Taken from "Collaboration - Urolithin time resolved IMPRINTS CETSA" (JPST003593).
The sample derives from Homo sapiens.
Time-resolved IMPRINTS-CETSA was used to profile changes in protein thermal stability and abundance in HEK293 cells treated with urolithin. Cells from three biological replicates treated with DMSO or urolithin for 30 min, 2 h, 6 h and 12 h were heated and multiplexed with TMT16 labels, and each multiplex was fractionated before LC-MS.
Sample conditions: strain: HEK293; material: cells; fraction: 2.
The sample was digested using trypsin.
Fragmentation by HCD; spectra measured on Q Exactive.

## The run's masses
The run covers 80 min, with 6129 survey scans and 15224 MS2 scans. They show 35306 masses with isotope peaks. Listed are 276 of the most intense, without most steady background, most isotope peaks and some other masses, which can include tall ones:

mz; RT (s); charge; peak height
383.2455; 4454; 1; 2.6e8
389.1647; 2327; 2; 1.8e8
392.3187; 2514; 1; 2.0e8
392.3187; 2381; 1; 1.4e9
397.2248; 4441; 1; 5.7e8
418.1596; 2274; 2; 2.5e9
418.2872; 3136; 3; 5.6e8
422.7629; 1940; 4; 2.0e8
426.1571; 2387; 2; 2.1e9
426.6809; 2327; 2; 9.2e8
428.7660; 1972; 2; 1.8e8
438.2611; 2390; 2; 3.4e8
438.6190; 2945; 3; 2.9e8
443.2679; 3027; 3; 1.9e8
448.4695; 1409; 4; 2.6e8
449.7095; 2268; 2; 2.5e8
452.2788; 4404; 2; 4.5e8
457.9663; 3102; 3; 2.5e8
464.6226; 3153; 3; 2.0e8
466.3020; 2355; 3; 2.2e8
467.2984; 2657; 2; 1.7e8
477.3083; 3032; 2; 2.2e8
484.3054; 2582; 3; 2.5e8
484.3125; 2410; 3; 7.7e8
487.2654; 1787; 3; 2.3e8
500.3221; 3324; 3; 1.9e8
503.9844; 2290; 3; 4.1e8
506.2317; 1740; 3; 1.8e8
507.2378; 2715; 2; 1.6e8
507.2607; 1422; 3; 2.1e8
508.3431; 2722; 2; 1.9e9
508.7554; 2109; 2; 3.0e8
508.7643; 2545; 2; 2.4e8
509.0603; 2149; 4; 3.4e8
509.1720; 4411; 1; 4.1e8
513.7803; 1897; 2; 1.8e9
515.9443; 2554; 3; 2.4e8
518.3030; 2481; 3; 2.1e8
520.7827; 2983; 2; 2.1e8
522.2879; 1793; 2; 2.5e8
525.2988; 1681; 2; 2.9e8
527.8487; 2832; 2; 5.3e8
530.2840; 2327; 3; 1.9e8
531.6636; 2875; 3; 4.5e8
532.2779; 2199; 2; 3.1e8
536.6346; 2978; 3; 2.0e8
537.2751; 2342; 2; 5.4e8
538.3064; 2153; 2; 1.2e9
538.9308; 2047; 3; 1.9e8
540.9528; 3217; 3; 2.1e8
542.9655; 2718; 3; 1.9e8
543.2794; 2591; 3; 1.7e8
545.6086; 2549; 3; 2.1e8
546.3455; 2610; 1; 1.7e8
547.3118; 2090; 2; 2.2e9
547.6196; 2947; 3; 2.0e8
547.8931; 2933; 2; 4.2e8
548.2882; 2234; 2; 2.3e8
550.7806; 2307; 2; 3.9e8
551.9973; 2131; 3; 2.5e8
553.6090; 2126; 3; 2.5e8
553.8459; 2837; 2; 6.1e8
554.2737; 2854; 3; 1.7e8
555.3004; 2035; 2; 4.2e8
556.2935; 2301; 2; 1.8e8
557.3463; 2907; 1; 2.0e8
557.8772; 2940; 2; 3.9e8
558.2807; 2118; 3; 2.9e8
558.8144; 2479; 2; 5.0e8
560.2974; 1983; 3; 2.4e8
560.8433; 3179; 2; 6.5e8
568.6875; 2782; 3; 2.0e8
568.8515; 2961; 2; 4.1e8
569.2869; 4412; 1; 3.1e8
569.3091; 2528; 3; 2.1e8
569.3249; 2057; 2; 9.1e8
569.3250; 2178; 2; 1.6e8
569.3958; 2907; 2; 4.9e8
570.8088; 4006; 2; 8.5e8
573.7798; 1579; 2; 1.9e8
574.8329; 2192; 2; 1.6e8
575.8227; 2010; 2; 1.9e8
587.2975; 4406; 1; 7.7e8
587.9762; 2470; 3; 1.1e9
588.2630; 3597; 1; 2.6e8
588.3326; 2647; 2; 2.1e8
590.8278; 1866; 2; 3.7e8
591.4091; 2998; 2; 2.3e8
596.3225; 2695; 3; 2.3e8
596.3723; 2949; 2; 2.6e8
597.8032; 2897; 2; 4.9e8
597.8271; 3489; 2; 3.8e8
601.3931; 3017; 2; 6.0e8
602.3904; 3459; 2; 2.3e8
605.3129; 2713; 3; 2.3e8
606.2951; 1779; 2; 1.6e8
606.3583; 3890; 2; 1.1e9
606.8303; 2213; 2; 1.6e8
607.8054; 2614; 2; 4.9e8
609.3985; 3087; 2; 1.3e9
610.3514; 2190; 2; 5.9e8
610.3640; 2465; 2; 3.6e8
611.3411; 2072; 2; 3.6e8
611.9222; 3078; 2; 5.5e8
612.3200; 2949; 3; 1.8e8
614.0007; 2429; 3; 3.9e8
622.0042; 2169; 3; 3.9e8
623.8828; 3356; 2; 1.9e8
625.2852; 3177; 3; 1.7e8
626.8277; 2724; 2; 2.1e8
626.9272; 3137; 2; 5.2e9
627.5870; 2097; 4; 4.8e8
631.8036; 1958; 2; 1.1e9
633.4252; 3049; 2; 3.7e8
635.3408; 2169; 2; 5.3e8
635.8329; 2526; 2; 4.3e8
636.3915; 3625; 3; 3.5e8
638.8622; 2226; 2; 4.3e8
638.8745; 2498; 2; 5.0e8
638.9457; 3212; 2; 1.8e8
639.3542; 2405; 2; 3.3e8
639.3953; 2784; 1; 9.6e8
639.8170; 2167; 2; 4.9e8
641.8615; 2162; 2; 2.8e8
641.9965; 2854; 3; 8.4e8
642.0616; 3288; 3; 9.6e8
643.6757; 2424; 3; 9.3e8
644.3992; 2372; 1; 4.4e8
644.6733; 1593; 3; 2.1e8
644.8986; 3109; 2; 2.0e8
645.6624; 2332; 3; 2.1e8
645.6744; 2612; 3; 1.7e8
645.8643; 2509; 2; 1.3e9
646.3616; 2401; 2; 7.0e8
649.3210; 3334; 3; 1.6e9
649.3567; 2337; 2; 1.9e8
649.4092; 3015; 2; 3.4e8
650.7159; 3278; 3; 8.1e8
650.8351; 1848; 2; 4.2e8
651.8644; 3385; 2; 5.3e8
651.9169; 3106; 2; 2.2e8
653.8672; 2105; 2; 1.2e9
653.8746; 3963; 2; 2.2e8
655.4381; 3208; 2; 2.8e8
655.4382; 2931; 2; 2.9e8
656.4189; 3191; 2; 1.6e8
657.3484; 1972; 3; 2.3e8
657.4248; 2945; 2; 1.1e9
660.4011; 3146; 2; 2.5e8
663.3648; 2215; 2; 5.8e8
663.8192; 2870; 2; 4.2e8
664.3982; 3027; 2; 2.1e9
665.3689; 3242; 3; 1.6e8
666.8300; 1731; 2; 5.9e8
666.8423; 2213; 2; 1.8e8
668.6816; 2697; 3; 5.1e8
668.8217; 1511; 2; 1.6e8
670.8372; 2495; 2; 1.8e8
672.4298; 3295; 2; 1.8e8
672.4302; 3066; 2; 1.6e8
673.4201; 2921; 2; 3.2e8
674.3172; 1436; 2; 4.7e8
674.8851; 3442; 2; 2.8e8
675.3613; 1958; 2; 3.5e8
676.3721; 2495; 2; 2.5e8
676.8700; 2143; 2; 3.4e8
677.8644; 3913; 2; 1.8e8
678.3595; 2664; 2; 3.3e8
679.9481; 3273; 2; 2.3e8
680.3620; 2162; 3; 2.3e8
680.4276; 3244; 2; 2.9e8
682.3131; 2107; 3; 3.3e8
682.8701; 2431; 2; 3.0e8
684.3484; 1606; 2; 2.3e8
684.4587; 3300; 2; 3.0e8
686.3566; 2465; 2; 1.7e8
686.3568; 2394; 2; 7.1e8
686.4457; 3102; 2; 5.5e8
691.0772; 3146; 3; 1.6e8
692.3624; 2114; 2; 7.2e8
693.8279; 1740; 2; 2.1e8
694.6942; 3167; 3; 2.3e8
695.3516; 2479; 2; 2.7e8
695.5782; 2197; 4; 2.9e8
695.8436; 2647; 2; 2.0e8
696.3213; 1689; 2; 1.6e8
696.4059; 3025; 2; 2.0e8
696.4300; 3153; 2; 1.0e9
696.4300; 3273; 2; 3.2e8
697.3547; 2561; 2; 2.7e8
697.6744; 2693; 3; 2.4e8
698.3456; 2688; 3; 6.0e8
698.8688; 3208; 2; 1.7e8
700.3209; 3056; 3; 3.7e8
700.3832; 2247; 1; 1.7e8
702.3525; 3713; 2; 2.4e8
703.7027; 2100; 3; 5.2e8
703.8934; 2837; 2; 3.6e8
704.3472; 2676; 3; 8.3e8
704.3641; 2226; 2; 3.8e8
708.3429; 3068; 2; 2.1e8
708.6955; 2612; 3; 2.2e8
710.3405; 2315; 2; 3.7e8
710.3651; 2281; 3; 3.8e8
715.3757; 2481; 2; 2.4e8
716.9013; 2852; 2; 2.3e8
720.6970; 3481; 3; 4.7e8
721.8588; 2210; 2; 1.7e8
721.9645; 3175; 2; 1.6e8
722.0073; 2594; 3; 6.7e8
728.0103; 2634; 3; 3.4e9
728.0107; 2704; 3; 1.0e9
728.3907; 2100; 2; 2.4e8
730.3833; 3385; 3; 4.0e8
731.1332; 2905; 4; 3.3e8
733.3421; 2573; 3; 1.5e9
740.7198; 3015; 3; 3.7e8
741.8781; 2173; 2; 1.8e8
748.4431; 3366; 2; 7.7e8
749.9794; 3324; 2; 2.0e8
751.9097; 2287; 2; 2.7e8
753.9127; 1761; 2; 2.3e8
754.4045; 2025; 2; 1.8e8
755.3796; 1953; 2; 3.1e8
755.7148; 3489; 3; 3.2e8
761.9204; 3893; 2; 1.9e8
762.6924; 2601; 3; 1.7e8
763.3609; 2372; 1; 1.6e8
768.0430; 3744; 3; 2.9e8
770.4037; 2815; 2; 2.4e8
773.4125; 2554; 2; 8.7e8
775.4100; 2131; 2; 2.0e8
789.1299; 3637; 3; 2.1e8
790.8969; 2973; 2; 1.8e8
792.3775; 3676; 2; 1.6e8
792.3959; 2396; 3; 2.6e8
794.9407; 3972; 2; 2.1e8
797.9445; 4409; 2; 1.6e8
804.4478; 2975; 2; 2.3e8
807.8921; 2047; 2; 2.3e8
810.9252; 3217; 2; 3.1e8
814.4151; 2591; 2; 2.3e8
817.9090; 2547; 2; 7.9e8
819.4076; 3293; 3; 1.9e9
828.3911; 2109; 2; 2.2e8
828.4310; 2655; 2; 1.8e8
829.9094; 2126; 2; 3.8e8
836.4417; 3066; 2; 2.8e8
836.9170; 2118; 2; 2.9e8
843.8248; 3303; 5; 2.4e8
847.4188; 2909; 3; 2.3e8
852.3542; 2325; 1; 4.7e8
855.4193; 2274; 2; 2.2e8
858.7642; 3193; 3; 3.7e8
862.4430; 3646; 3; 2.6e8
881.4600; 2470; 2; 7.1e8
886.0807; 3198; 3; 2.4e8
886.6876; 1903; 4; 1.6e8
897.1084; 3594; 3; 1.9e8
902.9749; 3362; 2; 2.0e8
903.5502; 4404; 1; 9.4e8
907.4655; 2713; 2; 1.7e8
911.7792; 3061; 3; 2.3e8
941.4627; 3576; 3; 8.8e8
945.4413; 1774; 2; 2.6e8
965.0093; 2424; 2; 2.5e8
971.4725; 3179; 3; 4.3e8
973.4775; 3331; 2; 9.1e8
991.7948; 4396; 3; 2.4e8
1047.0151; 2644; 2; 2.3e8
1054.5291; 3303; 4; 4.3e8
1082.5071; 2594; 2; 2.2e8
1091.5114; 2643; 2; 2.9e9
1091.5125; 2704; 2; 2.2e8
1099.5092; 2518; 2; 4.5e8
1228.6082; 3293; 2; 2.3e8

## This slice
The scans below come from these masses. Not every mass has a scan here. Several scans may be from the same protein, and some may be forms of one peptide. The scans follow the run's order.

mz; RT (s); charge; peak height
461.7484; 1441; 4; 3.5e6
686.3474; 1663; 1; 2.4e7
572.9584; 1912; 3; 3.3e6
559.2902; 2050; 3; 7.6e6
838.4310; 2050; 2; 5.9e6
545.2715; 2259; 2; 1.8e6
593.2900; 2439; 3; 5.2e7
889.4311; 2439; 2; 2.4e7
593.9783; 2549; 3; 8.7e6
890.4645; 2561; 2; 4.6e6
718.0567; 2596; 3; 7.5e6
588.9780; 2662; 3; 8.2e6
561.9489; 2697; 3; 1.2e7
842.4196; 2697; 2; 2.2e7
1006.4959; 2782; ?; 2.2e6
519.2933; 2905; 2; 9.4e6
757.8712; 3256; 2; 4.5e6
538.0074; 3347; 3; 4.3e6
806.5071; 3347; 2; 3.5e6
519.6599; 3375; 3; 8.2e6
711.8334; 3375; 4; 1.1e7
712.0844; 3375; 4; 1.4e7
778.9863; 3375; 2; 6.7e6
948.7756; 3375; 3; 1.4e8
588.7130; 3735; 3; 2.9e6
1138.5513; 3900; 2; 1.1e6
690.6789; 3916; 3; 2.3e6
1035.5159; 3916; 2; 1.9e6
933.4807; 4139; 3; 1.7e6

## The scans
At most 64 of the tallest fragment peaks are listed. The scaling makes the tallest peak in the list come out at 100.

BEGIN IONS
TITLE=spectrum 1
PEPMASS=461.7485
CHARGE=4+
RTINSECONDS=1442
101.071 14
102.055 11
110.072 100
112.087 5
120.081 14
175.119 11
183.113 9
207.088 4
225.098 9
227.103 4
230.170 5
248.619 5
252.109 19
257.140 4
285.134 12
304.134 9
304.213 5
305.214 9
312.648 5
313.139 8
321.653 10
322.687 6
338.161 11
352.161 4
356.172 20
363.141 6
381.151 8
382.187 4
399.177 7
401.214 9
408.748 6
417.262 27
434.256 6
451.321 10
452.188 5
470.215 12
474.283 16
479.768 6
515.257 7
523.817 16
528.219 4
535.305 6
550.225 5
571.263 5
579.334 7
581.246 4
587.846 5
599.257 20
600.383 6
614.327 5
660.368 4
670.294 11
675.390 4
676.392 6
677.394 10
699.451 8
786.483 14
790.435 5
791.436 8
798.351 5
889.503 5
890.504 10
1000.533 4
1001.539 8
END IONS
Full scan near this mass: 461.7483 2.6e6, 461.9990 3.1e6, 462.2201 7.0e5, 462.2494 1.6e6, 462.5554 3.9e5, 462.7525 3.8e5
Peptide: AFHNEAQVNPERK[+304.2071]
Match confidence: 0.99
Source protein: T-complex protein 1 subunit alpha (TCP1, P17987)
Explained peaks:
451.321  y(1)
304.213  y(2)^2
417.262  y(4)^2
474.283  y(5)^2
523.817  y(6)^2
587.846  y(7)^2
356.172  b(3)
470.215  b(4)
599.257  b(5)
670.294  b(6)
798.351  b(7)
408.748  y(4)-NH3^2
579.334  y(7)-NH3^2
338.161  b(3)-H2O
581.246  b(5)-H2O
571.263  a(5)
227.103  PE internal
252.109  HN internal
257.140  FH-CO internal
285.134  FH internal
363.141  HNE-H2O internal
381.151  HNE internal
399.177  FHN internal
452.188  HNEA internal
528.219  FHNE internal
101.071  immonium Q
102.055  immonium E
110.072  immonium H
112.087  immonium R-NH3
120.081  immonium F
305.214  intact tag

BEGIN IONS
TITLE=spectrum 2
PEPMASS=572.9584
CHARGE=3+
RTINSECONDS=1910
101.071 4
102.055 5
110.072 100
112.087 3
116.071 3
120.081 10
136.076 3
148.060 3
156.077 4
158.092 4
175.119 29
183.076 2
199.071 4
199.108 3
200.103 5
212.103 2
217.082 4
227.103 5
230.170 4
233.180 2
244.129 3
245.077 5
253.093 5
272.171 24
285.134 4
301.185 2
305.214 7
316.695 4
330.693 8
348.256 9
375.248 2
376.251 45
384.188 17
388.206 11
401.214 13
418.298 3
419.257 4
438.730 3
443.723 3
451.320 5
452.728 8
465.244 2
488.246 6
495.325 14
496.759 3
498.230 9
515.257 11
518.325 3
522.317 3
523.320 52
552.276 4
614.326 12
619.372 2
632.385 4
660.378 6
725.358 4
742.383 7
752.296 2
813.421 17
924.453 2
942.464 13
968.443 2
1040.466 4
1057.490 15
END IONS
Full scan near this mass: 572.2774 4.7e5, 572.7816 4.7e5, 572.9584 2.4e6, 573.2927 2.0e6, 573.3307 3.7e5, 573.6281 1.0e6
Peptide: [+304.2071]-AFHN[+0.9840]EAQVNPER
Match confidence: 0.99
Source protein: T-complex protein 1 subunit alpha (TCP1, P17987)
Explained peaks:
175.119  y(1)
401.214  y(3)
515.257  y(4)
614.326  y(5)
742.383  y(6)
813.421  y(7)
942.464  y(8)
1057.490  y(9)
376.251  b(1)
523.320  b(2)
660.378  b(3)
330.693  b(3)^2
388.206  b(4)^2
452.728  b(5)^2
488.246  b(6)^2
552.276  b(7)^2
158.092  y(1)-NH3
384.188  y(3)-NH3
498.230  y(4)-NH3
725.358  y(6)-NH3
924.453  y(8)-H2O
1040.466  y(9)-NH3
443.723  b(5)-H2O^2
348.256  a(1)
495.325  a(2)
632.385  a(3)
199.108  PE-CO internal
200.103  AQ internal
212.103  NP internal
217.082  N[+0.9840]E-CO internal
227.103  PE internal
245.077  N[+0.9840]E internal
253.093  HN[+0.9840] internal
285.134  FH internal
101.071  immonium Q
102.055  immonium E
110.072  immonium H
112.087  immonium R-NH3
120.081  immonium F
305.214  intact tag

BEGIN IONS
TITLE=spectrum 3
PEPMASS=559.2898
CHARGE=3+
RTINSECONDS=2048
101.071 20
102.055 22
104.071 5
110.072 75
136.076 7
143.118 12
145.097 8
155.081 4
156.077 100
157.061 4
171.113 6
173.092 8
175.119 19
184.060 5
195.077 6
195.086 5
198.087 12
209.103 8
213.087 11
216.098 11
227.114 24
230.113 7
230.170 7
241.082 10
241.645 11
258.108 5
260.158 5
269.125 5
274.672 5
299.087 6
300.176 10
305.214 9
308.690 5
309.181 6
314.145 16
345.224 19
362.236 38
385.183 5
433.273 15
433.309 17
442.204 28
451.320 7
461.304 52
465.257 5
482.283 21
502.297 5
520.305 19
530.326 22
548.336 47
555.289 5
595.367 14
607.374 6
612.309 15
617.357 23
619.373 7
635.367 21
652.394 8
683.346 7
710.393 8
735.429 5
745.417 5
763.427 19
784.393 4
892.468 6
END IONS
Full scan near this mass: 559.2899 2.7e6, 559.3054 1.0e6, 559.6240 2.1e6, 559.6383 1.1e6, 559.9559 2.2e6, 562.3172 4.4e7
Peptide: [+304.2071]-GVSSQETAGIGASAH
Match confidence: 0.99
Source protein: Nicotinamide phosphoribosyltransferase (NAMPT, P43490)
Explained peaks:
156.077  y(1)
227.114  y(2)
314.145  y(3)
385.183  y(4)
442.204  y(5)
555.289  y(6)
612.309  y(7)
683.346  y(8)
784.393  y(9)
362.236  b(1)
461.304  b(2)
548.336  b(3)
635.367  b(4)
763.427  b(5)
892.468  b(6)
209.103  y(2)-H2O
530.326  b(3)-H2O
617.357  b(4)-H2O
745.417  b(5)-H2O
433.309  a(2)
607.374  a(4)
735.429  a(5)
143.118  GI-CO internal
145.097  TA-CO internal
155.081  TA-H2O internal
171.113  GI internal
173.092  TA internal
198.087  SQ-H2O internal
216.098  SQ internal
230.113  TAG internal
258.108  QE internal
101.071  immonium Q
102.055  immonium E
110.072  immonium H
305.214  intact tag

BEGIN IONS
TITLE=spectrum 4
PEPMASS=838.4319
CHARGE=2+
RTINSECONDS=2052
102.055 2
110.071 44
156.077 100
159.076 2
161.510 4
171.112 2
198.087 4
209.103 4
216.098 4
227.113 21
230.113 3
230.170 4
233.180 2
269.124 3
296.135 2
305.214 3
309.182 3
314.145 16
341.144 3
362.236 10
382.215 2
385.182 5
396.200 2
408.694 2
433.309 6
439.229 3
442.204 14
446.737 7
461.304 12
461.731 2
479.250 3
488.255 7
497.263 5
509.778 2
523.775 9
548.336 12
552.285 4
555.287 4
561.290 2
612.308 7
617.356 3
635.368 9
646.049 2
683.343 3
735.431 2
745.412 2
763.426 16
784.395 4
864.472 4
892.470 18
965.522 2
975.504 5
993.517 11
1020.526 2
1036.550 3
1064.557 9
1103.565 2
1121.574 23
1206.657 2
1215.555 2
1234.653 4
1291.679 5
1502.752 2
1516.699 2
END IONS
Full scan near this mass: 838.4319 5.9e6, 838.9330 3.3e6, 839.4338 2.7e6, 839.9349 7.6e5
The same neutral mass as scan 3, in a different charge state and at about the same time. The peaks in common include scan 3's y(2), y(3), y(4), y(5), y(6), y(7), y(8) and y(9).
Peptide: [+304.2071]-GVSSQETAGIGASAH
Match confidence: 0.99
Source protein: Nicotinamide phosphoribosyltransferase (NAMPT, P43490)
Explained peaks:
156.077  y(1)
227.113  y(2)
314.145  y(3)
385.182  y(4)
442.204  y(5)
555.287  y(6)
612.308  y(7)
683.343  y(8)
784.395  y(9)
1215.555  y(13)
362.236  b(1)
461.304  b(2)
548.336  b(3)
635.368  b(4)
763.426  b(5)
892.470  b(6)
993.517  b(7)
1064.557  b(8)
1121.574  b(9)
1234.653  b(10)
1291.679  b(11)
209.103  y(2)-H2O
296.135  y(3)-H2O
617.356  b(4)-H2O
745.412  b(5)-H2O
975.504  b(7)-H2O
1103.565  b(9)-H2O
433.309  a(2)
735.431  a(5)
864.472  a(6)
965.522  a(7)
1206.657  a(10)
159.076  AS internal
171.112  GI internal
198.087  SQ-H2O internal
216.098  SQ internal
230.113  TAG internal
102.055  immonium E
110.071  immonium H
305.214  intact tag

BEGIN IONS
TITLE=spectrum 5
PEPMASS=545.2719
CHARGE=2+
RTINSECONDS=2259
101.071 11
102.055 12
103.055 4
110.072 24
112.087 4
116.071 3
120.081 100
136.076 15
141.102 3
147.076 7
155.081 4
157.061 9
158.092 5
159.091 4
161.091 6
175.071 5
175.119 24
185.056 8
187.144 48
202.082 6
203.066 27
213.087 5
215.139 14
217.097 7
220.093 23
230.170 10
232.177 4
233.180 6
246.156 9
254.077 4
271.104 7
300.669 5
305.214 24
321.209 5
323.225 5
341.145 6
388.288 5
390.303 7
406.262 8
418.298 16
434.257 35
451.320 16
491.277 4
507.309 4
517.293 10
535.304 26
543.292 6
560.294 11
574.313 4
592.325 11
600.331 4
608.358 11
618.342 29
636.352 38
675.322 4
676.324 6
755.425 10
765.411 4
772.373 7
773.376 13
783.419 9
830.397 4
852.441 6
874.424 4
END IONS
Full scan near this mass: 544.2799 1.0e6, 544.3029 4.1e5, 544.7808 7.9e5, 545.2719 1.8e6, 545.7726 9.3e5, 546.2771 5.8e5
Peptide: [+304.2071]-ETTFSSN
Match confidence: 0.95
Source protein: Actin-binding LIM protein 1 (ABLIM1, O14639)
Explained peaks:
220.093  y(2)
434.257  b(1)
535.304  b(2)
636.352  b(3)
783.419  b(4)
202.082  y(2)-H2O
203.066  y(2)-NH3
517.293  b(2)-H2O
618.342  b(3)-H2O
765.411  b(4)-H2O
852.441  b(5)-H2O
406.262  a(1)
507.309  a(2)
608.358  a(3)
755.425  a(4)
147.076  SS-CO internal
157.061  SS-H2O internal
175.071  SS internal
102.055  immonium E
120.081  immonium F
305.214  intact tag

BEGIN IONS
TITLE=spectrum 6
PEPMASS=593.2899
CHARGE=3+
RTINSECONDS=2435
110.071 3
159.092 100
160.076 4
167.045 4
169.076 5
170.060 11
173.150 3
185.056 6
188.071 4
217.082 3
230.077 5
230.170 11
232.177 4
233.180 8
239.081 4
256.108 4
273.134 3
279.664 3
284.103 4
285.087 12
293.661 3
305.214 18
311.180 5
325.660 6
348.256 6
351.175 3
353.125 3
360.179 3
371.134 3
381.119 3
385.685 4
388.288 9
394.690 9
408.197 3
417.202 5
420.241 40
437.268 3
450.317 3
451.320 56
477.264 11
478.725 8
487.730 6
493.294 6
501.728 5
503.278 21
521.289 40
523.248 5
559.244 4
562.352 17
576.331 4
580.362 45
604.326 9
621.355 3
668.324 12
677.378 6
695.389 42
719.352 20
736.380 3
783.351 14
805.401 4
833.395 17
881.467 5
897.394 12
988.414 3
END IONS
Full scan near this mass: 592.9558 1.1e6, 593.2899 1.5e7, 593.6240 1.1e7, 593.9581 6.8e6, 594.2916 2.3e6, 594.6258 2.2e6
Peptide: [+304.2071]-DTM[+15.9949]DNWDEK[+304.2071]
Match confidence: 0.99
Source protein: Zinc finger CCCH domain-containing protein 15 (ZC3H15, Q8WU90)
Explained peaks:
451.320  y(1)
580.362  y(2)
695.389  y(3)
881.467  y(4)
420.241  b(1)
521.289  b(2)
668.324  b(3)
783.351  b(4)
897.394  b(5)
562.352  y(2)-H2O
677.378  y(3)-H2O
503.278  b(2)-H2O
604.326  b(3)-CH4SO
719.352  b(4)-CH4SO
833.395  b(5)-CH4SO
493.294  a(2)
230.077  DN internal
159.092  immonium W
305.214  intact tag

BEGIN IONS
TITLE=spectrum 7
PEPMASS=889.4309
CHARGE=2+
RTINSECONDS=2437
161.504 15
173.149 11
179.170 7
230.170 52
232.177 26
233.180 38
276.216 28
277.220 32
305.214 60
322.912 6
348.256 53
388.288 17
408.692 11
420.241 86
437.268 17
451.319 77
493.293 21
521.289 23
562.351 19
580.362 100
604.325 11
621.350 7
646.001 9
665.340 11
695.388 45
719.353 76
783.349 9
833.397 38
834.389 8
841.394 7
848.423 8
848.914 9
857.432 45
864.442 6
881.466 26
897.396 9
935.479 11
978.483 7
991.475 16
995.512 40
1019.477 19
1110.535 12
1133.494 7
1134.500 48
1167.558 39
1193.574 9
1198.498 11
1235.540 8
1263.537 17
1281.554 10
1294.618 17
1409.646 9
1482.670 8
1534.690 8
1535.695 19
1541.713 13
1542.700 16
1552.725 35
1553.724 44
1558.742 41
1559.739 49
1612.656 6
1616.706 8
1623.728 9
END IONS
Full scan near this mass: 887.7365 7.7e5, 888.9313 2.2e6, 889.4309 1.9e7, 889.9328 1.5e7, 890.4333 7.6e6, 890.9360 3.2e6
The same neutral mass as scan 6, in a different charge state and at about the same time. The peaks in common include scan 6's b(1), b(2), b(4), b(5), y(1), y(2), y(3) and y(4).
Peptide: [+304.2071]-DTM[+15.9949]DNWDEK[+304.2071]
Match confidence: 0.99
Source protein: Zinc finger CCCH domain-containing protein 15 (ZC3H15, Q8WU90)
Explained peaks:
451.319  y(1)
580.362  y(2)
695.388  y(3)
881.466  y(4)
995.512  y(5)
1110.535  y(6)
420.241  b(1)
521.289  b(2)
783.349  b(4)
897.396  b(5)
1198.498  b(7)
562.351  y(2)-H2O
864.442  y(4)-NH3
978.483  y(5)-NH3
1193.574  y(7)-CH4SO
1294.618  y(8)-CH4SO
604.325  b(3)-CH4SO
719.353  b(4)-CH4SO
833.397  b(5)-CH4SO
1019.477  b(6)-CH4SO
1134.500  b(7)-CH4SO
1263.537  b(8)-CH4SO
493.293  a(2)
857.432  parent-CH4SO^2
305.214  intact tag

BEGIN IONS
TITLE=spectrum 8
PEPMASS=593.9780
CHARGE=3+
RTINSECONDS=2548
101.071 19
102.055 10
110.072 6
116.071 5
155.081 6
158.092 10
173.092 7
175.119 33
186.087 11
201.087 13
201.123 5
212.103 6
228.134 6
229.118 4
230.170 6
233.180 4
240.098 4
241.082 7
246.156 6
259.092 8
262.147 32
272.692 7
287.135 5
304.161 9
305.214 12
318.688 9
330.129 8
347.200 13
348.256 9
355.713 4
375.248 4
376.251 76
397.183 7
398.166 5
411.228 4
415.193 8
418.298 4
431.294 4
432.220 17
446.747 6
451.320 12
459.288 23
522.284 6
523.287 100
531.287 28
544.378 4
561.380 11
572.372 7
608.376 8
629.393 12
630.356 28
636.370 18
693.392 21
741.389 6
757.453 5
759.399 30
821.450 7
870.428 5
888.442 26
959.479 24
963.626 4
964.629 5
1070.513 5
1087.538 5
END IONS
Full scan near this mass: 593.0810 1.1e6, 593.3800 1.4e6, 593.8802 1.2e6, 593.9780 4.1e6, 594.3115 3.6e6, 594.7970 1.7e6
Peptide: [+304.2071]-AM[+15.9949]LGQAEEVVQER
Match confidence: 0.99
Source protein: T-complex protein 1 subunit alpha (TCP1, P17987)
Explained peaks:
175.119  y(1)
304.161  y(2)
432.220  y(3)
531.287  y(4)
630.356  y(5)
759.399  y(6)
888.442  y(7)
959.479  y(8)
1087.538  y(9)
376.251  b(1)
523.287  b(2)
636.370  b(3)
693.392  b(4)
821.450  b(5)
158.092  y(1)-NH3
287.135  y(2)-NH3
415.193  y(3)-NH3
741.389  y(6)-H2O
870.428  y(7)-H2O
1070.513  y(9)-NH3
459.288  b(2)-CH4SO
572.372  b(3)-CH4SO
629.393  b(4)-CH4SO
757.453  b(5)-CH4SO
348.256  a(1)
608.376  a(3)
173.092  AE-CO internal
186.087  GQ internal
201.087  AE internal
201.123  EV-CO internal
228.134  VQ internal
229.118  EV internal
241.082  EE-H2O internal
259.092  EE internal
330.129  AEE internal
101.071  immonium Q
102.055  immonium E
305.214  intact tag

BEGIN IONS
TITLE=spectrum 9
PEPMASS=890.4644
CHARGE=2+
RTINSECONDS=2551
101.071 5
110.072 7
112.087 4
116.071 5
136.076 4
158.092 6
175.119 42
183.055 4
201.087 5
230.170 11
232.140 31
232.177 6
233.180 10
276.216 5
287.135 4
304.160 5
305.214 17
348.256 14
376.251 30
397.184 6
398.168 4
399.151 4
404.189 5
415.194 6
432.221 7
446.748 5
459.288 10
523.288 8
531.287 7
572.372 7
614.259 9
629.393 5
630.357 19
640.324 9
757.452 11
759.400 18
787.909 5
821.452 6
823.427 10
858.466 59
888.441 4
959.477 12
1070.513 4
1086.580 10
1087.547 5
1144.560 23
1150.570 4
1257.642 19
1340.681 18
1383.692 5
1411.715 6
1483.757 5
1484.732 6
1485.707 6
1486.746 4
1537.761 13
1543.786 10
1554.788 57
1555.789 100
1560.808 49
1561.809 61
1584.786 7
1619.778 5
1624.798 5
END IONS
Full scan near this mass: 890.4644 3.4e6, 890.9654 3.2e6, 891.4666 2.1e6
Same neutral mass as scan 8, in a different charge state and at about the same time. The peaks in common include scan 8's y(2), y(3), y(4), y(5), y(6), y(7), y(8) and y(9).
Peptide: [+304.2071]-AM[+15.9949]LGQAEEVVQER
Match confidence: 0.99
Source protein: T-complex protein 1 subunit alpha (TCP1, P17987)
Explained peaks:
175.119  y(1)
304.160  y(2)
432.221  y(3)
531.287  y(4)
630.357  y(5)
759.400  y(6)
888.441  y(7)
959.477  y(8)
1087.547  y(9)
1144.560  y(10)
1257.642  y(11)
376.251  b(1)
523.288  b(2)
821.452  b(5)
1150.570  b(8)
158.092  y(1)-NH3
287.135  y(2)-NH3
415.194  y(3)-NH3
1070.513  y(9)-NH3
1340.681  y(12)-CH4SO
459.288  b(2)-CH4SO
572.372  b(3)-CH4SO
629.393  b(4)-CH4SO
757.452  b(5)-CH4SO
1086.580  b(8)-CH4SO
348.256  a(1)
858.466  parent-CH4SO^2
101.071  immonium Q
112.087  immonium R-NH3
305.214  intact tag

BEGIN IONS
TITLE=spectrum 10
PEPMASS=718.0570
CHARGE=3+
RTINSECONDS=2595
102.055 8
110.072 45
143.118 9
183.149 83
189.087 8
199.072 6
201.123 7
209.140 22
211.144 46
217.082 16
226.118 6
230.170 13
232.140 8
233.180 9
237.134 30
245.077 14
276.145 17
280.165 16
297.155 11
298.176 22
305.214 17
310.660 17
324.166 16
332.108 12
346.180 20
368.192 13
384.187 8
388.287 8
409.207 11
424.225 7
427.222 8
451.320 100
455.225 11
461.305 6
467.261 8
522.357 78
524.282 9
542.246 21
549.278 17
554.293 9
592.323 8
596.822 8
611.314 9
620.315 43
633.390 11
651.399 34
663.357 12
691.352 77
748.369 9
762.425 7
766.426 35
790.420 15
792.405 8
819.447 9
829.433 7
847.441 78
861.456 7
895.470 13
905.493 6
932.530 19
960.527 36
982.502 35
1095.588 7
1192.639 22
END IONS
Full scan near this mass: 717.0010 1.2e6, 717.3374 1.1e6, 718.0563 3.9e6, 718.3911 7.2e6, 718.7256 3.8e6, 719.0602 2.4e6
Peptide: HVSPAGAAVGIPLSEDEAK[+304.2071]
Match confidence: 0.99
Source protein: Bifunctional purine biosynthesis protein ATIC (ATIC, P31939)
Explained peaks:
451.320  y(1)
522.357  y(2)
651.399  y(3)
766.426  y(4)
895.470  y(5)
982.502  y(6)
1095.588  y(7)
1192.639  y(8)
596.822  y(8)^2
237.134  b(2)
324.166  b(3)
549.278  b(6)
620.315  b(7)
310.660  b(7)^2
691.352  b(8)
346.180  b(8)^2
790.420  b(9)
847.441  b(10)
424.225  b(10)^2
960.527  b(11)
633.390  y(3)-H2O
829.433  b(10)-H2O
209.140  a(2)
592.323  a(7)
663.357  a(8)
762.425  a(9)
819.447  a(10)
932.530  a(11)
183.149  IP-CO internal
189.087  SE-CO internal
199.072  SE-H2O internal
201.123  LS internal
211.144  IP internal
217.082  SE internal
226.118  PAG internal
245.077  ED internal
280.165  PLS-H2O internal
297.155  PAGA internal
298.176  PLS internal
332.108  SED internal
368.192  PAGAA internal
427.222  PLSE internal
467.261  PAGAAV internal
542.246  PLSED internal
102.055  immonium E
110.072  immonium H
305.214  intact tag

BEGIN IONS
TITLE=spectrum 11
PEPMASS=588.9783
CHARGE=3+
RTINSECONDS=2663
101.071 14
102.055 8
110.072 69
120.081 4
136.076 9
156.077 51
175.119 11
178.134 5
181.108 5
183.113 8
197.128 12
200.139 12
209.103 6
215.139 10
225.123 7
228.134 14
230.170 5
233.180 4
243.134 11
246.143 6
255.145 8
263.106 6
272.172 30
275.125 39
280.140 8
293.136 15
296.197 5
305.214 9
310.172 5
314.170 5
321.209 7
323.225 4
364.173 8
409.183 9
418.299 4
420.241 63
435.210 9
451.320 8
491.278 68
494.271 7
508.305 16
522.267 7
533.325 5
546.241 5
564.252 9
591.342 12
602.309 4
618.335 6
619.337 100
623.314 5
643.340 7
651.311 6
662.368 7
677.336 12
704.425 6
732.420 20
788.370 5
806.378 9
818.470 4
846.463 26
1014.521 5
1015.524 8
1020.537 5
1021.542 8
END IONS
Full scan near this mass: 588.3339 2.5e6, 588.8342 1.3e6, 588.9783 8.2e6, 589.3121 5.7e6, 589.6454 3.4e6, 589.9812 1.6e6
Peptide: [+304.2071]-N[+0.9840]AQLNIELEAAHH
Match confidence: 0.99
Source protein: Nicotinamide phosphoribosyltransferase (NAMPT, P43490)
Explained peaks:
156.077  y(1)
293.136  y(2)
364.173  y(3)
435.210  y(4)
564.252  y(5)
677.336  y(6)
806.378  y(7)
420.241  b(1)
491.278  b(2)
619.337  b(3)
732.420  b(4)
846.463  b(5)
275.125  y(2)-H2O
546.241  y(5)-H2O
788.370  y(7)-H2O
602.309  b(3)-NH3
591.342  a(3)
704.425  a(4)
818.470  a(5)
181.108  AH-CO internal
200.139  LN-CO internal
209.103  AH internal
215.139  IE-CO internal
225.123  IE-H2O internal
228.134  LN internal
243.134  IE internal
280.140  AAH internal
314.170  LEA internal
409.183  EAAH internal
101.071  immonium Q
102.055  immonium E
110.072  immonium H
305.214  intact tag

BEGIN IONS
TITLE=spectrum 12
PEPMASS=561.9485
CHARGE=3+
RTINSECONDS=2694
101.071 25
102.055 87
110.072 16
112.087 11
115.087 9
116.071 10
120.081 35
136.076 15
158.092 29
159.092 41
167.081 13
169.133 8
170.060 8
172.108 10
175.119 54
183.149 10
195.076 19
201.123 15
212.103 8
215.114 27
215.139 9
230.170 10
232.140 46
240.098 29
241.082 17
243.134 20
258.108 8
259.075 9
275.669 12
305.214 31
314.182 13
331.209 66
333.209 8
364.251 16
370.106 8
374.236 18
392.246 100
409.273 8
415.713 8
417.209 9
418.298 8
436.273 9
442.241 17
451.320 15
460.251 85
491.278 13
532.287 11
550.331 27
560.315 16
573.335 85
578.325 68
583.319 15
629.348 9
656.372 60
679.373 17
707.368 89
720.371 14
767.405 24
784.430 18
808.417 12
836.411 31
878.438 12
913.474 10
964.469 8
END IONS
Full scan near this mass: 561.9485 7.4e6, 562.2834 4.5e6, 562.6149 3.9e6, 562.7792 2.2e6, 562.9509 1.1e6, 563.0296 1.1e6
Peptide: [+304.2071]-SWEEQM[+15.9949]IEVGR
Match confidence: 0.99
Source protein: Transcription factor A, mitochondrial (TFAM, Q00059)
Explained peaks:
175.119  y(1)
232.140  y(2)
331.209  y(3)
460.251  y(4)
573.335  y(5)
720.371  y(6)
392.246  b(1)
578.325  b(2)
707.368  b(3)
836.411  b(4)
964.469  b(5)
158.092  y(1)-NH3
215.114  y(2)-NH3
314.182  y(3)-NH3
442.241  y(4)-H2O
656.372  y(6)-CH4SO
784.430  y(7)-CH4SO
415.713  y(7)-H2O^2
913.474  y(8)-CH4SO
560.315  b(2)-H2O
364.251  a(1)
550.331  a(2)
679.373  a(3)
808.417  a(4)
215.139  IE-CO internal
240.098  EQ-H2O internal
243.134  IE internal
258.108  EQ internal
101.071  immonium Q
102.055  immonium E
112.087  immonium R-NH3
159.092  immonium W
305.214  intact tag

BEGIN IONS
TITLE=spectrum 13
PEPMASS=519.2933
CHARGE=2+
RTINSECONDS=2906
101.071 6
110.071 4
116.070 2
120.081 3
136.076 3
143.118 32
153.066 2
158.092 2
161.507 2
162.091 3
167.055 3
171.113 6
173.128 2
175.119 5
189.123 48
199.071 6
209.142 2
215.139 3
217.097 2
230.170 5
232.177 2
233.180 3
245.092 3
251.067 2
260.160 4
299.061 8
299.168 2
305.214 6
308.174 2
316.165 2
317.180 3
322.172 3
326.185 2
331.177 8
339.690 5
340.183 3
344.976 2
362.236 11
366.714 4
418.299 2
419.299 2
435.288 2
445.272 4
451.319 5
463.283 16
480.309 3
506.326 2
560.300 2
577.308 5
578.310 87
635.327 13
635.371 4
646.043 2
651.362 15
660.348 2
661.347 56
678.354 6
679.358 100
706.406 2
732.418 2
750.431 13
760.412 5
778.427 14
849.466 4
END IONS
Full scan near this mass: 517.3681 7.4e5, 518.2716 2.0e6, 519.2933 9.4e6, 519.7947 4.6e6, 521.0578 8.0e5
Peptide: [+304.2071]-GTDTVAGL
Match confidence: 0.99
Source protein: Nicotinamide phosphoribosyltransferase (NAMPT, P43490)
Explained peaks:
189.123  y(2)
260.160  y(3)
362.236  b(1)
463.283  b(2)
578.310  b(3)
679.358  b(4)
778.427  b(5)
849.466  b(6)
171.113  y(2)-H2O
445.272  b(2)-H2O
560.300  b(3)-H2O
661.347  b(4)-H2O
760.412  b(5)-H2O
435.288  a(2)
651.362  a(4)
750.431  a(5)
305.214  intact tag

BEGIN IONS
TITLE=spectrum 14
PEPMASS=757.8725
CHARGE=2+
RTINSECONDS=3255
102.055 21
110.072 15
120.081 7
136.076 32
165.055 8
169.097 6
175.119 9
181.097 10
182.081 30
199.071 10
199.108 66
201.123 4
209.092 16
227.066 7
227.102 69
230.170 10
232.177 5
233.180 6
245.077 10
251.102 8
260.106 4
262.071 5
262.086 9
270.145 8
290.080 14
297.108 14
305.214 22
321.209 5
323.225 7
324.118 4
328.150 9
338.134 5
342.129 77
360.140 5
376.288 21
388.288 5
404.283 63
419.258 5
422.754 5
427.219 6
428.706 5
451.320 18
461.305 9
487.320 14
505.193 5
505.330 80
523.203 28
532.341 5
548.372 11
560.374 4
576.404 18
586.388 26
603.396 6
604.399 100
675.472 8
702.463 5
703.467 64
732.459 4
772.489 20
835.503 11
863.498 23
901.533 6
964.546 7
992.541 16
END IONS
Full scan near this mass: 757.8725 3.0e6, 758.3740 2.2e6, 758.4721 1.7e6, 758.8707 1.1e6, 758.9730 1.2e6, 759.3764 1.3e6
Peptide: [+304.2071]-VTVVC[+57.0215]EPEDY
Match confidence: 0.99
Source protein: Bifunctional purine biosynthesis protein ATIC (ATIC, P31939)
Explained peaks:
182.081  y(1)
297.108  y(2)
523.203  y(4)
404.283  b(1)
505.330  b(2)
604.399  b(3)
703.467  b(4)
863.498  b(5)
992.541  b(6)
505.193  y(4)-H2O
487.320  b(2)-H2O
586.388  b(3)-H2O
376.288  a(1)
576.404  a(3)
675.472  a(4)
835.503  a(5)
964.546  a(6)
199.108  EP-CO internal
201.123  TV internal
209.092  EP-H2O internal
227.066  ED-H2O internal
227.102  EP internal
245.077  ED internal
260.106  VC[+57.0215] internal
262.086  C[+57.0215]E-CO internal
290.080  C[+57.0215]E internal
324.118  PED-H2O internal
342.129  PED internal
102.055  immonium E
136.076  immonium Y
305.214  intact tag

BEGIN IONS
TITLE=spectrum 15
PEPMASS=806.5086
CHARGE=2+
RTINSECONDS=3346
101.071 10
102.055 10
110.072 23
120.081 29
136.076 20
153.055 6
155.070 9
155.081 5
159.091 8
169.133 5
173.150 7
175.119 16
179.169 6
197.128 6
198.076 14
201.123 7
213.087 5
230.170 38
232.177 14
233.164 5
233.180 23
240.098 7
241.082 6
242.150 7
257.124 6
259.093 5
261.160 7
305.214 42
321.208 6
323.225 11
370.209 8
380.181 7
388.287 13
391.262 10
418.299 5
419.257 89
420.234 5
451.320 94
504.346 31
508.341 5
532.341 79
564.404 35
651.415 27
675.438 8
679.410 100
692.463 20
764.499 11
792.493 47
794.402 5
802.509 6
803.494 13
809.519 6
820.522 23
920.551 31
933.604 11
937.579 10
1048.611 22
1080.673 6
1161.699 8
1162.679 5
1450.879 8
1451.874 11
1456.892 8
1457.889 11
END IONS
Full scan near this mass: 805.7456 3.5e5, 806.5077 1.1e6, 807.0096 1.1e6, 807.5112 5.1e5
Peptide: [+304.2071]-NLFIQQIK[+304.2071]
Match confidence: 0.99
Source protein: Cyclic AMP-dependent transcription factor ATF-3 (ATF3, P18847)
Explained peaks:
451.320  y(1)
564.404  y(2)
692.463  y(3)
820.522  y(4)
933.604  y(5)
1080.673  y(6)
419.257  b(1)
532.341  b(2)
679.410  b(3)
792.493  b(4)
920.551  b(5)
1048.611  b(6)
1161.699  b(7)
675.438  y(3)-NH3
802.509  y(4)-H2O
803.494  y(4)-NH3
391.262  a(1)
504.346  a(2)
651.415  a(3)
764.499  a(4)
233.164  LF-CO internal
242.150  IQ internal
257.124  QQ internal
261.160  LF internal
370.209  IQQ internal
101.071  immonium Q
120.081  immonium F
305.214  intact tag

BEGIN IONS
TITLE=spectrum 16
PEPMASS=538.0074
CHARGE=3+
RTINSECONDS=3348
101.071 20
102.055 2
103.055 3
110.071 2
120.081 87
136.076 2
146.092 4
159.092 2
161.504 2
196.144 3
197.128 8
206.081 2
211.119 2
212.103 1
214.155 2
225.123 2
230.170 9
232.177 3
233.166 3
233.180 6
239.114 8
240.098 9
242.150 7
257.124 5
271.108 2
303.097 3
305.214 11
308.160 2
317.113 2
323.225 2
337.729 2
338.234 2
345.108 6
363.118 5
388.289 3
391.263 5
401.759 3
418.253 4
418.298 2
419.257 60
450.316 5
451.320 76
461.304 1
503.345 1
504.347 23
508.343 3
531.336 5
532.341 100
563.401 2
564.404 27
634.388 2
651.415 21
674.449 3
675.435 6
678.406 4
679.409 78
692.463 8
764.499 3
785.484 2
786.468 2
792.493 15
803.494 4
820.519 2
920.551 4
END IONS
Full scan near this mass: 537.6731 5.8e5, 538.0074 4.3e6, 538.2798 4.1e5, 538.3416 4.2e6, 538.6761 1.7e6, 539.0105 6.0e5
Same neutral mass as scan 15, at another charge and at about the same time. The peaks in common include that scan's b(2), b(3), b(4), b(5), y(1), y(2), y(3) and y(4).
Peptide: [+304.2071]-NLFIQQIK[+304.2071]
Match confidence: 0.99
Source protein: Cyclic AMP-dependent transcription factor ATF-3 (ATF3, P18847)
Explained peaks:
451.320  y(1)
564.404  y(2)
692.463  y(3)
820.519  y(4)
419.257  b(1)
532.341  b(2)
679.409  b(3)
792.493  b(4)
920.551  b(5)
674.449  y(3)-H2O
675.435  y(3)-NH3
803.494  y(4)-NH3
391.263  a(1)
504.347  a(2)
651.415  a(3)
764.499  a(4)
214.155  IQ-CO internal
242.150  IQ internal
257.124  QQ internal
101.071  immonium Q
120.081  immonium F
305.214  intact tag

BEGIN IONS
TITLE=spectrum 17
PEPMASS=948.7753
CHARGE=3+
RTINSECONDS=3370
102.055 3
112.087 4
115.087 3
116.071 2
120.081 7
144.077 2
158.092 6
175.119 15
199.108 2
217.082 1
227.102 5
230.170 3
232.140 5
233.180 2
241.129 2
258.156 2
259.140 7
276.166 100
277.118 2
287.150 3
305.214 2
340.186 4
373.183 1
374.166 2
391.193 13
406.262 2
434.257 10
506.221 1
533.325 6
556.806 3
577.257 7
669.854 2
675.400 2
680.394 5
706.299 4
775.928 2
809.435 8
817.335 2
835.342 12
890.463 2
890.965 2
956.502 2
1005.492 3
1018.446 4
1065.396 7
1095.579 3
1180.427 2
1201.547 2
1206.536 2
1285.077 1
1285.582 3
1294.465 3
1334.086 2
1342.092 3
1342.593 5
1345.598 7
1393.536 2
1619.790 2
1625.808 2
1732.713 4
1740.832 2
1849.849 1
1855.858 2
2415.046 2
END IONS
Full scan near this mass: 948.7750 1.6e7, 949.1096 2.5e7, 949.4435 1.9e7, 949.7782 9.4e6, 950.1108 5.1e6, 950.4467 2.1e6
Peptide: [+304.2071]-EVFEFRPELVNDDDEEADDTR
Match confidence: 0.99
Source protein: Zinc finger CCCH domain-containing protein 15 (ZC3H15, Q8WU90)
Explained peaks:
175.119  y(1)
276.166  y(2)
391.193  y(3)
506.221  y(4)
577.257  y(5)
706.299  y(6)
835.342  y(7)
1065.396  y(9)
1180.427  y(10)
1294.465  y(11)
1393.536  y(12)
1732.713  y(15)
1018.446  y(17)^2
434.257  b(1)
533.325  b(2)
680.394  b(3)
809.435  b(4)
956.502  b(5)
556.806  b(6)^2
669.854  b(8)^2
775.928  b(10)^2
890.463  b(12)^2
1005.492  b(14)^2
1285.077  b(19)^2
158.092  y(1)-NH3
258.156  y(2)-H2O
259.140  y(2)-NH3
373.183  y(3)-H2O
374.166  y(3)-NH3
817.335  y(7)-H2O
1095.579  b(6)-NH3
406.262  a(1)
199.108  PE-CO internal
217.082  DT internal
227.102  PE internal
277.118  FE internal
340.186  PEL internal
102.055  immonium E
112.087  immonium R-NH3
120.081  immonium F
305.214  intact tag
890.965  b(12)^2 M+1
1285.582  b(19)^2 M+1

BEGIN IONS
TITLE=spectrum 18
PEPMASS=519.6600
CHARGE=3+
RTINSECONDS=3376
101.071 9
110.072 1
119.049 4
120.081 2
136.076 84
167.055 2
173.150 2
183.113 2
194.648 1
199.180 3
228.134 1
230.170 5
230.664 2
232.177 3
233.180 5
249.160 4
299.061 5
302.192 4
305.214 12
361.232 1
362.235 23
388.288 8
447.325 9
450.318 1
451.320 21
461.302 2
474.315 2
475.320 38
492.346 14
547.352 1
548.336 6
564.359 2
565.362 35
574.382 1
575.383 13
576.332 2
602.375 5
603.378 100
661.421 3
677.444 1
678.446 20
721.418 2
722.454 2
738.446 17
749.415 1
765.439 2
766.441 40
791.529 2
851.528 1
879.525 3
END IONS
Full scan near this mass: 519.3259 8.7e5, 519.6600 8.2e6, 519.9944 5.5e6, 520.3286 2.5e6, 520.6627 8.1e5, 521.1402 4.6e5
Peptide: [+304.2071]-GLQYILNK[+304.2071]
Match confidence: 0.99
Source protein: Nicotinamide phosphoribosyltransferase (NAMPT, P43490)
Explained peaks:
451.320  y(1)
565.362  y(2)
678.446  y(3)
791.529  y(4)
362.235  b(1)
475.320  b(2)
603.378  b(3)
766.441  b(4)
879.525  b(5)
547.352  y(2)-H2O
548.336  y(2)-NH3
661.421  y(3)-NH3
749.415  b(4)-NH3
447.325  a(2)
575.383  a(3)
738.446  a(4)
851.528  a(5)
228.134  LN internal
101.071  immonium Q
136.076  immonium Y
305.214  intact tag

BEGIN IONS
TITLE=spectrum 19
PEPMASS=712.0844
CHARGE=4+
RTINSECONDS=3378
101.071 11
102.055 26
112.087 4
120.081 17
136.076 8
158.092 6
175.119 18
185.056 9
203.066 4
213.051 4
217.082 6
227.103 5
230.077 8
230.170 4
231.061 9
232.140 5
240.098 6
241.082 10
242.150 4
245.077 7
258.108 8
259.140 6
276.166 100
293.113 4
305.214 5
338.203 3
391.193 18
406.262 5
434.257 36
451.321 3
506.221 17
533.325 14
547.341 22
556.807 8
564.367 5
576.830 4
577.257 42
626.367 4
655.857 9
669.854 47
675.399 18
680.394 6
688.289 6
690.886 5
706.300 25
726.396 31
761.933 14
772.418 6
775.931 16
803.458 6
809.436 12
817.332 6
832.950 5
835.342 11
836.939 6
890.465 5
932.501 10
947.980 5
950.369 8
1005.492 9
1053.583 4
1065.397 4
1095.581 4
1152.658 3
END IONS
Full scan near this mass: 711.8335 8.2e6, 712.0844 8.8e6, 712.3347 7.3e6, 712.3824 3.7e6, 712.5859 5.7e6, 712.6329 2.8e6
Peptide: [+304.2071]-EVFEFRPELVNDDDEEADDTR isolated at M+1
Match confidence: 0.99
Source protein: Zinc finger CCCH domain-containing protein 15 (ZC3H15, Q8WU90)
Explained peaks:
175.119  y(1)
276.166  y(2)
391.193  y(3)
506.221  y(4)
577.257  y(5)
706.300  y(6)
835.342  y(7)
950.369  y(8)
1065.397  y(9)
434.257  b(1)
533.325  b(2)
680.394  b(3)
809.436  b(4)
556.807  b(6)^2
669.854  b(8)^2
726.396  b(9)^2
775.931  b(10)^2
832.950  b(11)^2
890.465  b(12)^2
947.980  b(13)^2
1005.492  b(14)^2
158.092  y(1)-NH3
259.140  y(2)-NH3
688.289  y(6)-H2O
817.332  y(7)-H2O
1095.581  b(6)-NH3
406.262  a(1)
203.066  DD-CO internal
217.082  DT internal
227.103  PE internal
230.077  ND internal
231.061  DD internal
245.077  DE internal
102.055  immonium E
112.087  immonium R-NH3
120.081  immonium F
305.214  intact tag

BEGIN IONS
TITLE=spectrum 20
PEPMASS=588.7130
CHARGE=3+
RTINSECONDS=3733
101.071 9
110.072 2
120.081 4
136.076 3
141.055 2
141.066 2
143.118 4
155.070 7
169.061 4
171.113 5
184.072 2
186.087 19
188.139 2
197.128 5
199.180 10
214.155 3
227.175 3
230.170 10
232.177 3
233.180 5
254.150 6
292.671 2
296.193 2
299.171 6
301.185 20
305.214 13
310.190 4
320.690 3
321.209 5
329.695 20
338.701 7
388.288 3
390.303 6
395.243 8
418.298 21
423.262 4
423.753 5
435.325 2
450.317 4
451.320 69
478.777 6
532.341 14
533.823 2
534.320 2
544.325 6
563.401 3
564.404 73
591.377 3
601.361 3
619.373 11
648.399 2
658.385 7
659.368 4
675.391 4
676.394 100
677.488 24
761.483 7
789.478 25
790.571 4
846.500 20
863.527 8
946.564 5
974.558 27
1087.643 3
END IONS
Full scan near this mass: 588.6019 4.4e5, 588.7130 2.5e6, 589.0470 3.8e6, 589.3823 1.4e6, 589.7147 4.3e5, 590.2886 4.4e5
Peptide: [+304.2071]-LNSGLGQLILK[+304.2071]
Match confidence: 0.99
Source protein: Actin-binding LIM protein 1 (ABLIM1, O14639)
Explained peaks:
451.320  y(1)
564.404  y(2)
677.488  y(3)
790.571  y(4)
418.298  b(1)
532.341  b(2)
619.373  b(3)
676.394  b(4)
789.478  b(5)
846.500  b(6)
974.558  b(7)
1087.643  b(8)
601.361  b(3)-H2O
658.385  b(4)-H2O
659.368  b(4)-NH3
390.303  a(1)
591.377  a(3)
648.399  a(4)
761.483  a(5)
946.564  a(7)
143.118  GL-CO internal
171.113  GL internal
186.087  GQ internal
199.180  LI-CO internal
227.175  LI internal
299.171  LGQ internal
101.071  immonium Q
305.214  intact tag

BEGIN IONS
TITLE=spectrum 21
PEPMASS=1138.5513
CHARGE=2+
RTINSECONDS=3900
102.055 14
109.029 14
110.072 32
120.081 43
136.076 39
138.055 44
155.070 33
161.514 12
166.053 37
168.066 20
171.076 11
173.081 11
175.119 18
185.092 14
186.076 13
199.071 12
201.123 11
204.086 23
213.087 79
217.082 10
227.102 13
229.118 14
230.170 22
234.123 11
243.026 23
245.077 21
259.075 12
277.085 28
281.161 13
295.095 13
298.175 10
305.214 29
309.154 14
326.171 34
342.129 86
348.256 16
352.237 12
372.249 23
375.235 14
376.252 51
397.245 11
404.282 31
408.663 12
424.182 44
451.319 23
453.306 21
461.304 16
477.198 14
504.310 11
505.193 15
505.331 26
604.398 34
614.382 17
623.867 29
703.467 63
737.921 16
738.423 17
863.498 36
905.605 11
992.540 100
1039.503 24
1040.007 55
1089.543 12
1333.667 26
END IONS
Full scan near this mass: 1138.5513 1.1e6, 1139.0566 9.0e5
Relative to scan 14, the neutral mass is about 761.36 Da heavier. The peaks in common include that scan's b(1), b(2), b(3), b(4), b(5) and b(6).
Peptide: [+304.2071]-VTVVC[+57.0215]EPEDYVVVSTEM[+15.9949]
Match confidence: 0.99
Source protein: Bifunctional purine biosynthesis protein ATIC (ATIC, P31939)
Explained peaks:
166.053  y(1)
295.095  y(2)
404.282  b(1)
505.331  b(2)
604.398  b(3)
703.467  b(4)
863.498  b(5)
992.540  b(6)
1333.667  b(9)
277.085  y(2)-H2O
342.129  PED internal
505.193  PEDY internal
102.055  immonium E
136.076  immonium Y
305.214  intact tag

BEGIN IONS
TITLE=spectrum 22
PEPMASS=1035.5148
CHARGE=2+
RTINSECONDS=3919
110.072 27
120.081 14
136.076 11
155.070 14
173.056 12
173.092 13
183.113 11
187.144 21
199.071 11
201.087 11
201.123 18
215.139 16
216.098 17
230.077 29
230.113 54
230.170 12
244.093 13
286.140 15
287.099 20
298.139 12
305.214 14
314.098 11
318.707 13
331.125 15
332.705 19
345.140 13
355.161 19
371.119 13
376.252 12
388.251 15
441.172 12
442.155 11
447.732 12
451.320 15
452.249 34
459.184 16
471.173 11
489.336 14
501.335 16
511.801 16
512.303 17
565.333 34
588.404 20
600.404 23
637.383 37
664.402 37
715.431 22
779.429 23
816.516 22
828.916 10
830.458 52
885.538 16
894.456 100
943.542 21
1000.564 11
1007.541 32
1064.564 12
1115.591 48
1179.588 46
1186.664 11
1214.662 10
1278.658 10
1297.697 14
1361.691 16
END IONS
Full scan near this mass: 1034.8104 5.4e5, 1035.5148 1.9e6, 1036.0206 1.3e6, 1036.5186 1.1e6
Peptide: [+304.2071]-M[+15.9949]LVDDIGDVTITNDGAT
Match confidence: 0.99
Source protein: T-complex protein 1 subunit alpha (TCP1, P17987)
Explained peaks:
452.249  b(1)
565.333  b(2)
664.402  b(3)
779.429  b(4)
894.456  b(5)
1007.541  b(6)
1064.564  b(7)
1179.588  b(8)
1278.658  b(9)
173.092  y(2)-H2O
230.113  y(3)-H2O
345.140  y(4)-H2O
459.184  y(5)-H2O
501.335  b(2)-CH4SO
600.404  b(3)-CH4SO
715.431  b(4)-CH4SO
830.458  b(5)-CH4SO
943.542  b(6)-CH4SO
1000.564  b(7)-CH4SO
1115.591  b(8)-CH4SO
1214.662  b(9)-CH4SO
1361.691  b(10)-H2O
244.093  DGA internal
286.140  DIG internal
287.099  NDG internal
331.125  TND internal
305.214  intact tag

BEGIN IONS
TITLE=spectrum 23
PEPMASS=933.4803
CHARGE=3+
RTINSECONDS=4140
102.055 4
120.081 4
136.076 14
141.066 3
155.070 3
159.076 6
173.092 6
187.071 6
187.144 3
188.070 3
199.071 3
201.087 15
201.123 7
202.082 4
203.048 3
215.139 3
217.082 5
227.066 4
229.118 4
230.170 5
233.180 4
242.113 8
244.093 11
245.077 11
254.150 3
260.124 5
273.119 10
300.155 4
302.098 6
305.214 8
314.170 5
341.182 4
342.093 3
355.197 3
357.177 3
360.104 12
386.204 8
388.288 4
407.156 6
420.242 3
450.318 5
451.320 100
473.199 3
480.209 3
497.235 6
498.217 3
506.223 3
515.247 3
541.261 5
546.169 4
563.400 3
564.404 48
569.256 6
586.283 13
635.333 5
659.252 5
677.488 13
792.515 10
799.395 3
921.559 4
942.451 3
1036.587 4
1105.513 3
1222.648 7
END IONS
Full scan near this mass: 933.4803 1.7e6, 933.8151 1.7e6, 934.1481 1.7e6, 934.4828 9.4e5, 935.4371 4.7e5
Peptide: AEISNAIDQYVTGTIGEDEDLIK[+304.2071]
Match confidence: 0.99
Source protein: Bifunctional purine biosynthesis protein ATIC (ATIC, P31939)
Explained peaks:
451.320  y(1)
564.404  y(2)
677.488  y(3)
792.515  y(4)
921.559  y(5)
1036.587  y(6)
1222.648  y(8)
201.087  b(2)
314.170  b(3)
515.247  b(5)
586.283  b(6)
942.451  b(9)
1105.513  b(10)
497.235  b(5)-H2O
498.217  b(5)-NH3
569.256  b(6)-NH3
173.092  a(2)
141.066  TG-H2O internal
159.076  TG internal
187.071  GE internal
187.144  TI-CO internal
201.123  IS internal
202.082  SN internal
215.139  TI internal
217.082  ED-CO internal
227.066  ED-H2O internal
229.118  ID internal
242.113  TGT-H2O internal
244.093  DQ internal
245.077  ED internal
260.124  TGT internal
273.119  SNA internal
300.155  AID internal
302.098  GED internal
342.093  DED-H2O internal
357.177  IDQ internal
360.104  DED internal
386.204  ISNA internal
407.156  DQY internal
506.223  DQYV internal
102.055  immonium E
136.076  immonium Y
305.214  intact tag

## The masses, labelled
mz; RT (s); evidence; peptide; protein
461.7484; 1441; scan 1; AFHNEAQVNPERK[+304.2071]; TCP1
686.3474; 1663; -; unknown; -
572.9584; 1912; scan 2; [+304.2071]-AFHN[+0.9840]EAQVNPER; TCP1
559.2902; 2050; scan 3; [+304.2071]-GVSSQETAGIGASAH; NAMPT
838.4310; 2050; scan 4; [+304.2071]-GVSSQETAGIGASAH; NAMPT
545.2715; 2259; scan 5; [+304.2071]-ETTFSSN; ABLIM1
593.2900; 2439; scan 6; [+304.2071]-DTM[+15.9949]DNWDEK[+304.2071]; ZC3H15
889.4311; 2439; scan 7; [+304.2071]-DTM[+15.9949]DNWDEK[+304.2071]; ZC3H15
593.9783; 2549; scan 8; [+304.2071]-AM[+15.9949]LGQAEEVVQER; TCP1
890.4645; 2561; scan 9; [+304.2071]-AM[+15.9949]LGQAEEVVQER; TCP1
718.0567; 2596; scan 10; HVSPAGAAVGIPLSEDEAK[+304.2071]; ATIC
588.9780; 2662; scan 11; [+304.2071]-N[+0.9840]AQLNIELEAAHH; NAMPT
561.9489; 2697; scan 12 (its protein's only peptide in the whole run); [+304.2071]-SWEEQM[+15.9949]IEVGR; TFAM (rests on one peptide)
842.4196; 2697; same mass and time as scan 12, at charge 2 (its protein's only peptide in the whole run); [+304.2071]-SWEEQM[+15.9949]IEVGR; TFAM (rests on one peptide)
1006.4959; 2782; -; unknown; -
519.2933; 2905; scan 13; [+304.2071]-GTDTVAGL; NAMPT
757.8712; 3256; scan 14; [+304.2071]-VTVVC[+57.0215]EPEDY; ATIC
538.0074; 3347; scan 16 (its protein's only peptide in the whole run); [+304.2071]-NLFIQQIK[+304.2071]; ATF3 (rests on one peptide)
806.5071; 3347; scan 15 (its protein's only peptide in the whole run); [+304.2071]-NLFIQQIK[+304.2071]; ATF3 (rests on one peptide)
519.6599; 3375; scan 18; [+304.2071]-GLQYILNK[+304.2071]; NAMPT
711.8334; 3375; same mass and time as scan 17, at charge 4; [+304.2071]-EVFEFRPELVNDDDEEADDTR; ZC3H15
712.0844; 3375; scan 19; [+304.2071]-EVFEFRPELVNDDDEEADDTR isolated at M+1; ZC3H15
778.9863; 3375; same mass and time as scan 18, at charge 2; [+304.2071]-GLQYILNK[+304.2071]; NAMPT
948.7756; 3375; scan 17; [+304.2071]-EVFEFRPELVNDDDEEADDTR; ZC3H15
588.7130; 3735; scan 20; [+304.2071]-LNSGLGQLILK[+304.2071]; ABLIM1
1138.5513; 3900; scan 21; [+304.2071]-VTVVC[+57.0215]EPEDYVVVSTEM[+15.9949]; ATIC
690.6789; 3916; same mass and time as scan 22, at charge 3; [+304.2071]-M[+15.9949]LVDDIGDVTITNDGAT; TCP1
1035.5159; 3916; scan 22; [+304.2071]-M[+15.9949]LVDDIGDVTITNDGAT; TCP1
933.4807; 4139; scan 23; AEISNAIDQYVTGTIGEDEDLIK[+304.2071]; ATIC

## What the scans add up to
- Scans 1, 2, 8, 9 and 22: 4 peptides of T-complex protein 1 subunit alpha (TCP1, P17987). These scans cover residues 44-60, 343-355 and 469-481 of its 556 residues.
- Scans 3, 4, 11, 13 and 18: 4 peptides of Nicotinamide phosphoribosyltransferase (NAMPT, P43490). These scans cover residues 61-68, 197-211, 217-224 and 479-491 of its 491 residues.
- Scans 5 and 20: 2 peptides of Actin-binding LIM protein 1 (ABLIM1, O14639). These scans cover residues 219-225 and 610-620 of its 778 residues.
- Scans 6, 7, 17 and 19: 2 peptides of Zinc finger CCCH domain-containing protein 15 (ZC3H15, Q8WU90). These scans cover residues 148-156 and 293-313 of its 426 residues.
- Scans 10, 14, 21 and 23: 4 peptides of Bifunctional purine biosynthesis protein ATIC (ATIC, P31939). These scans cover residues 142-158, 267-285 and 485-507 of its 592 residues.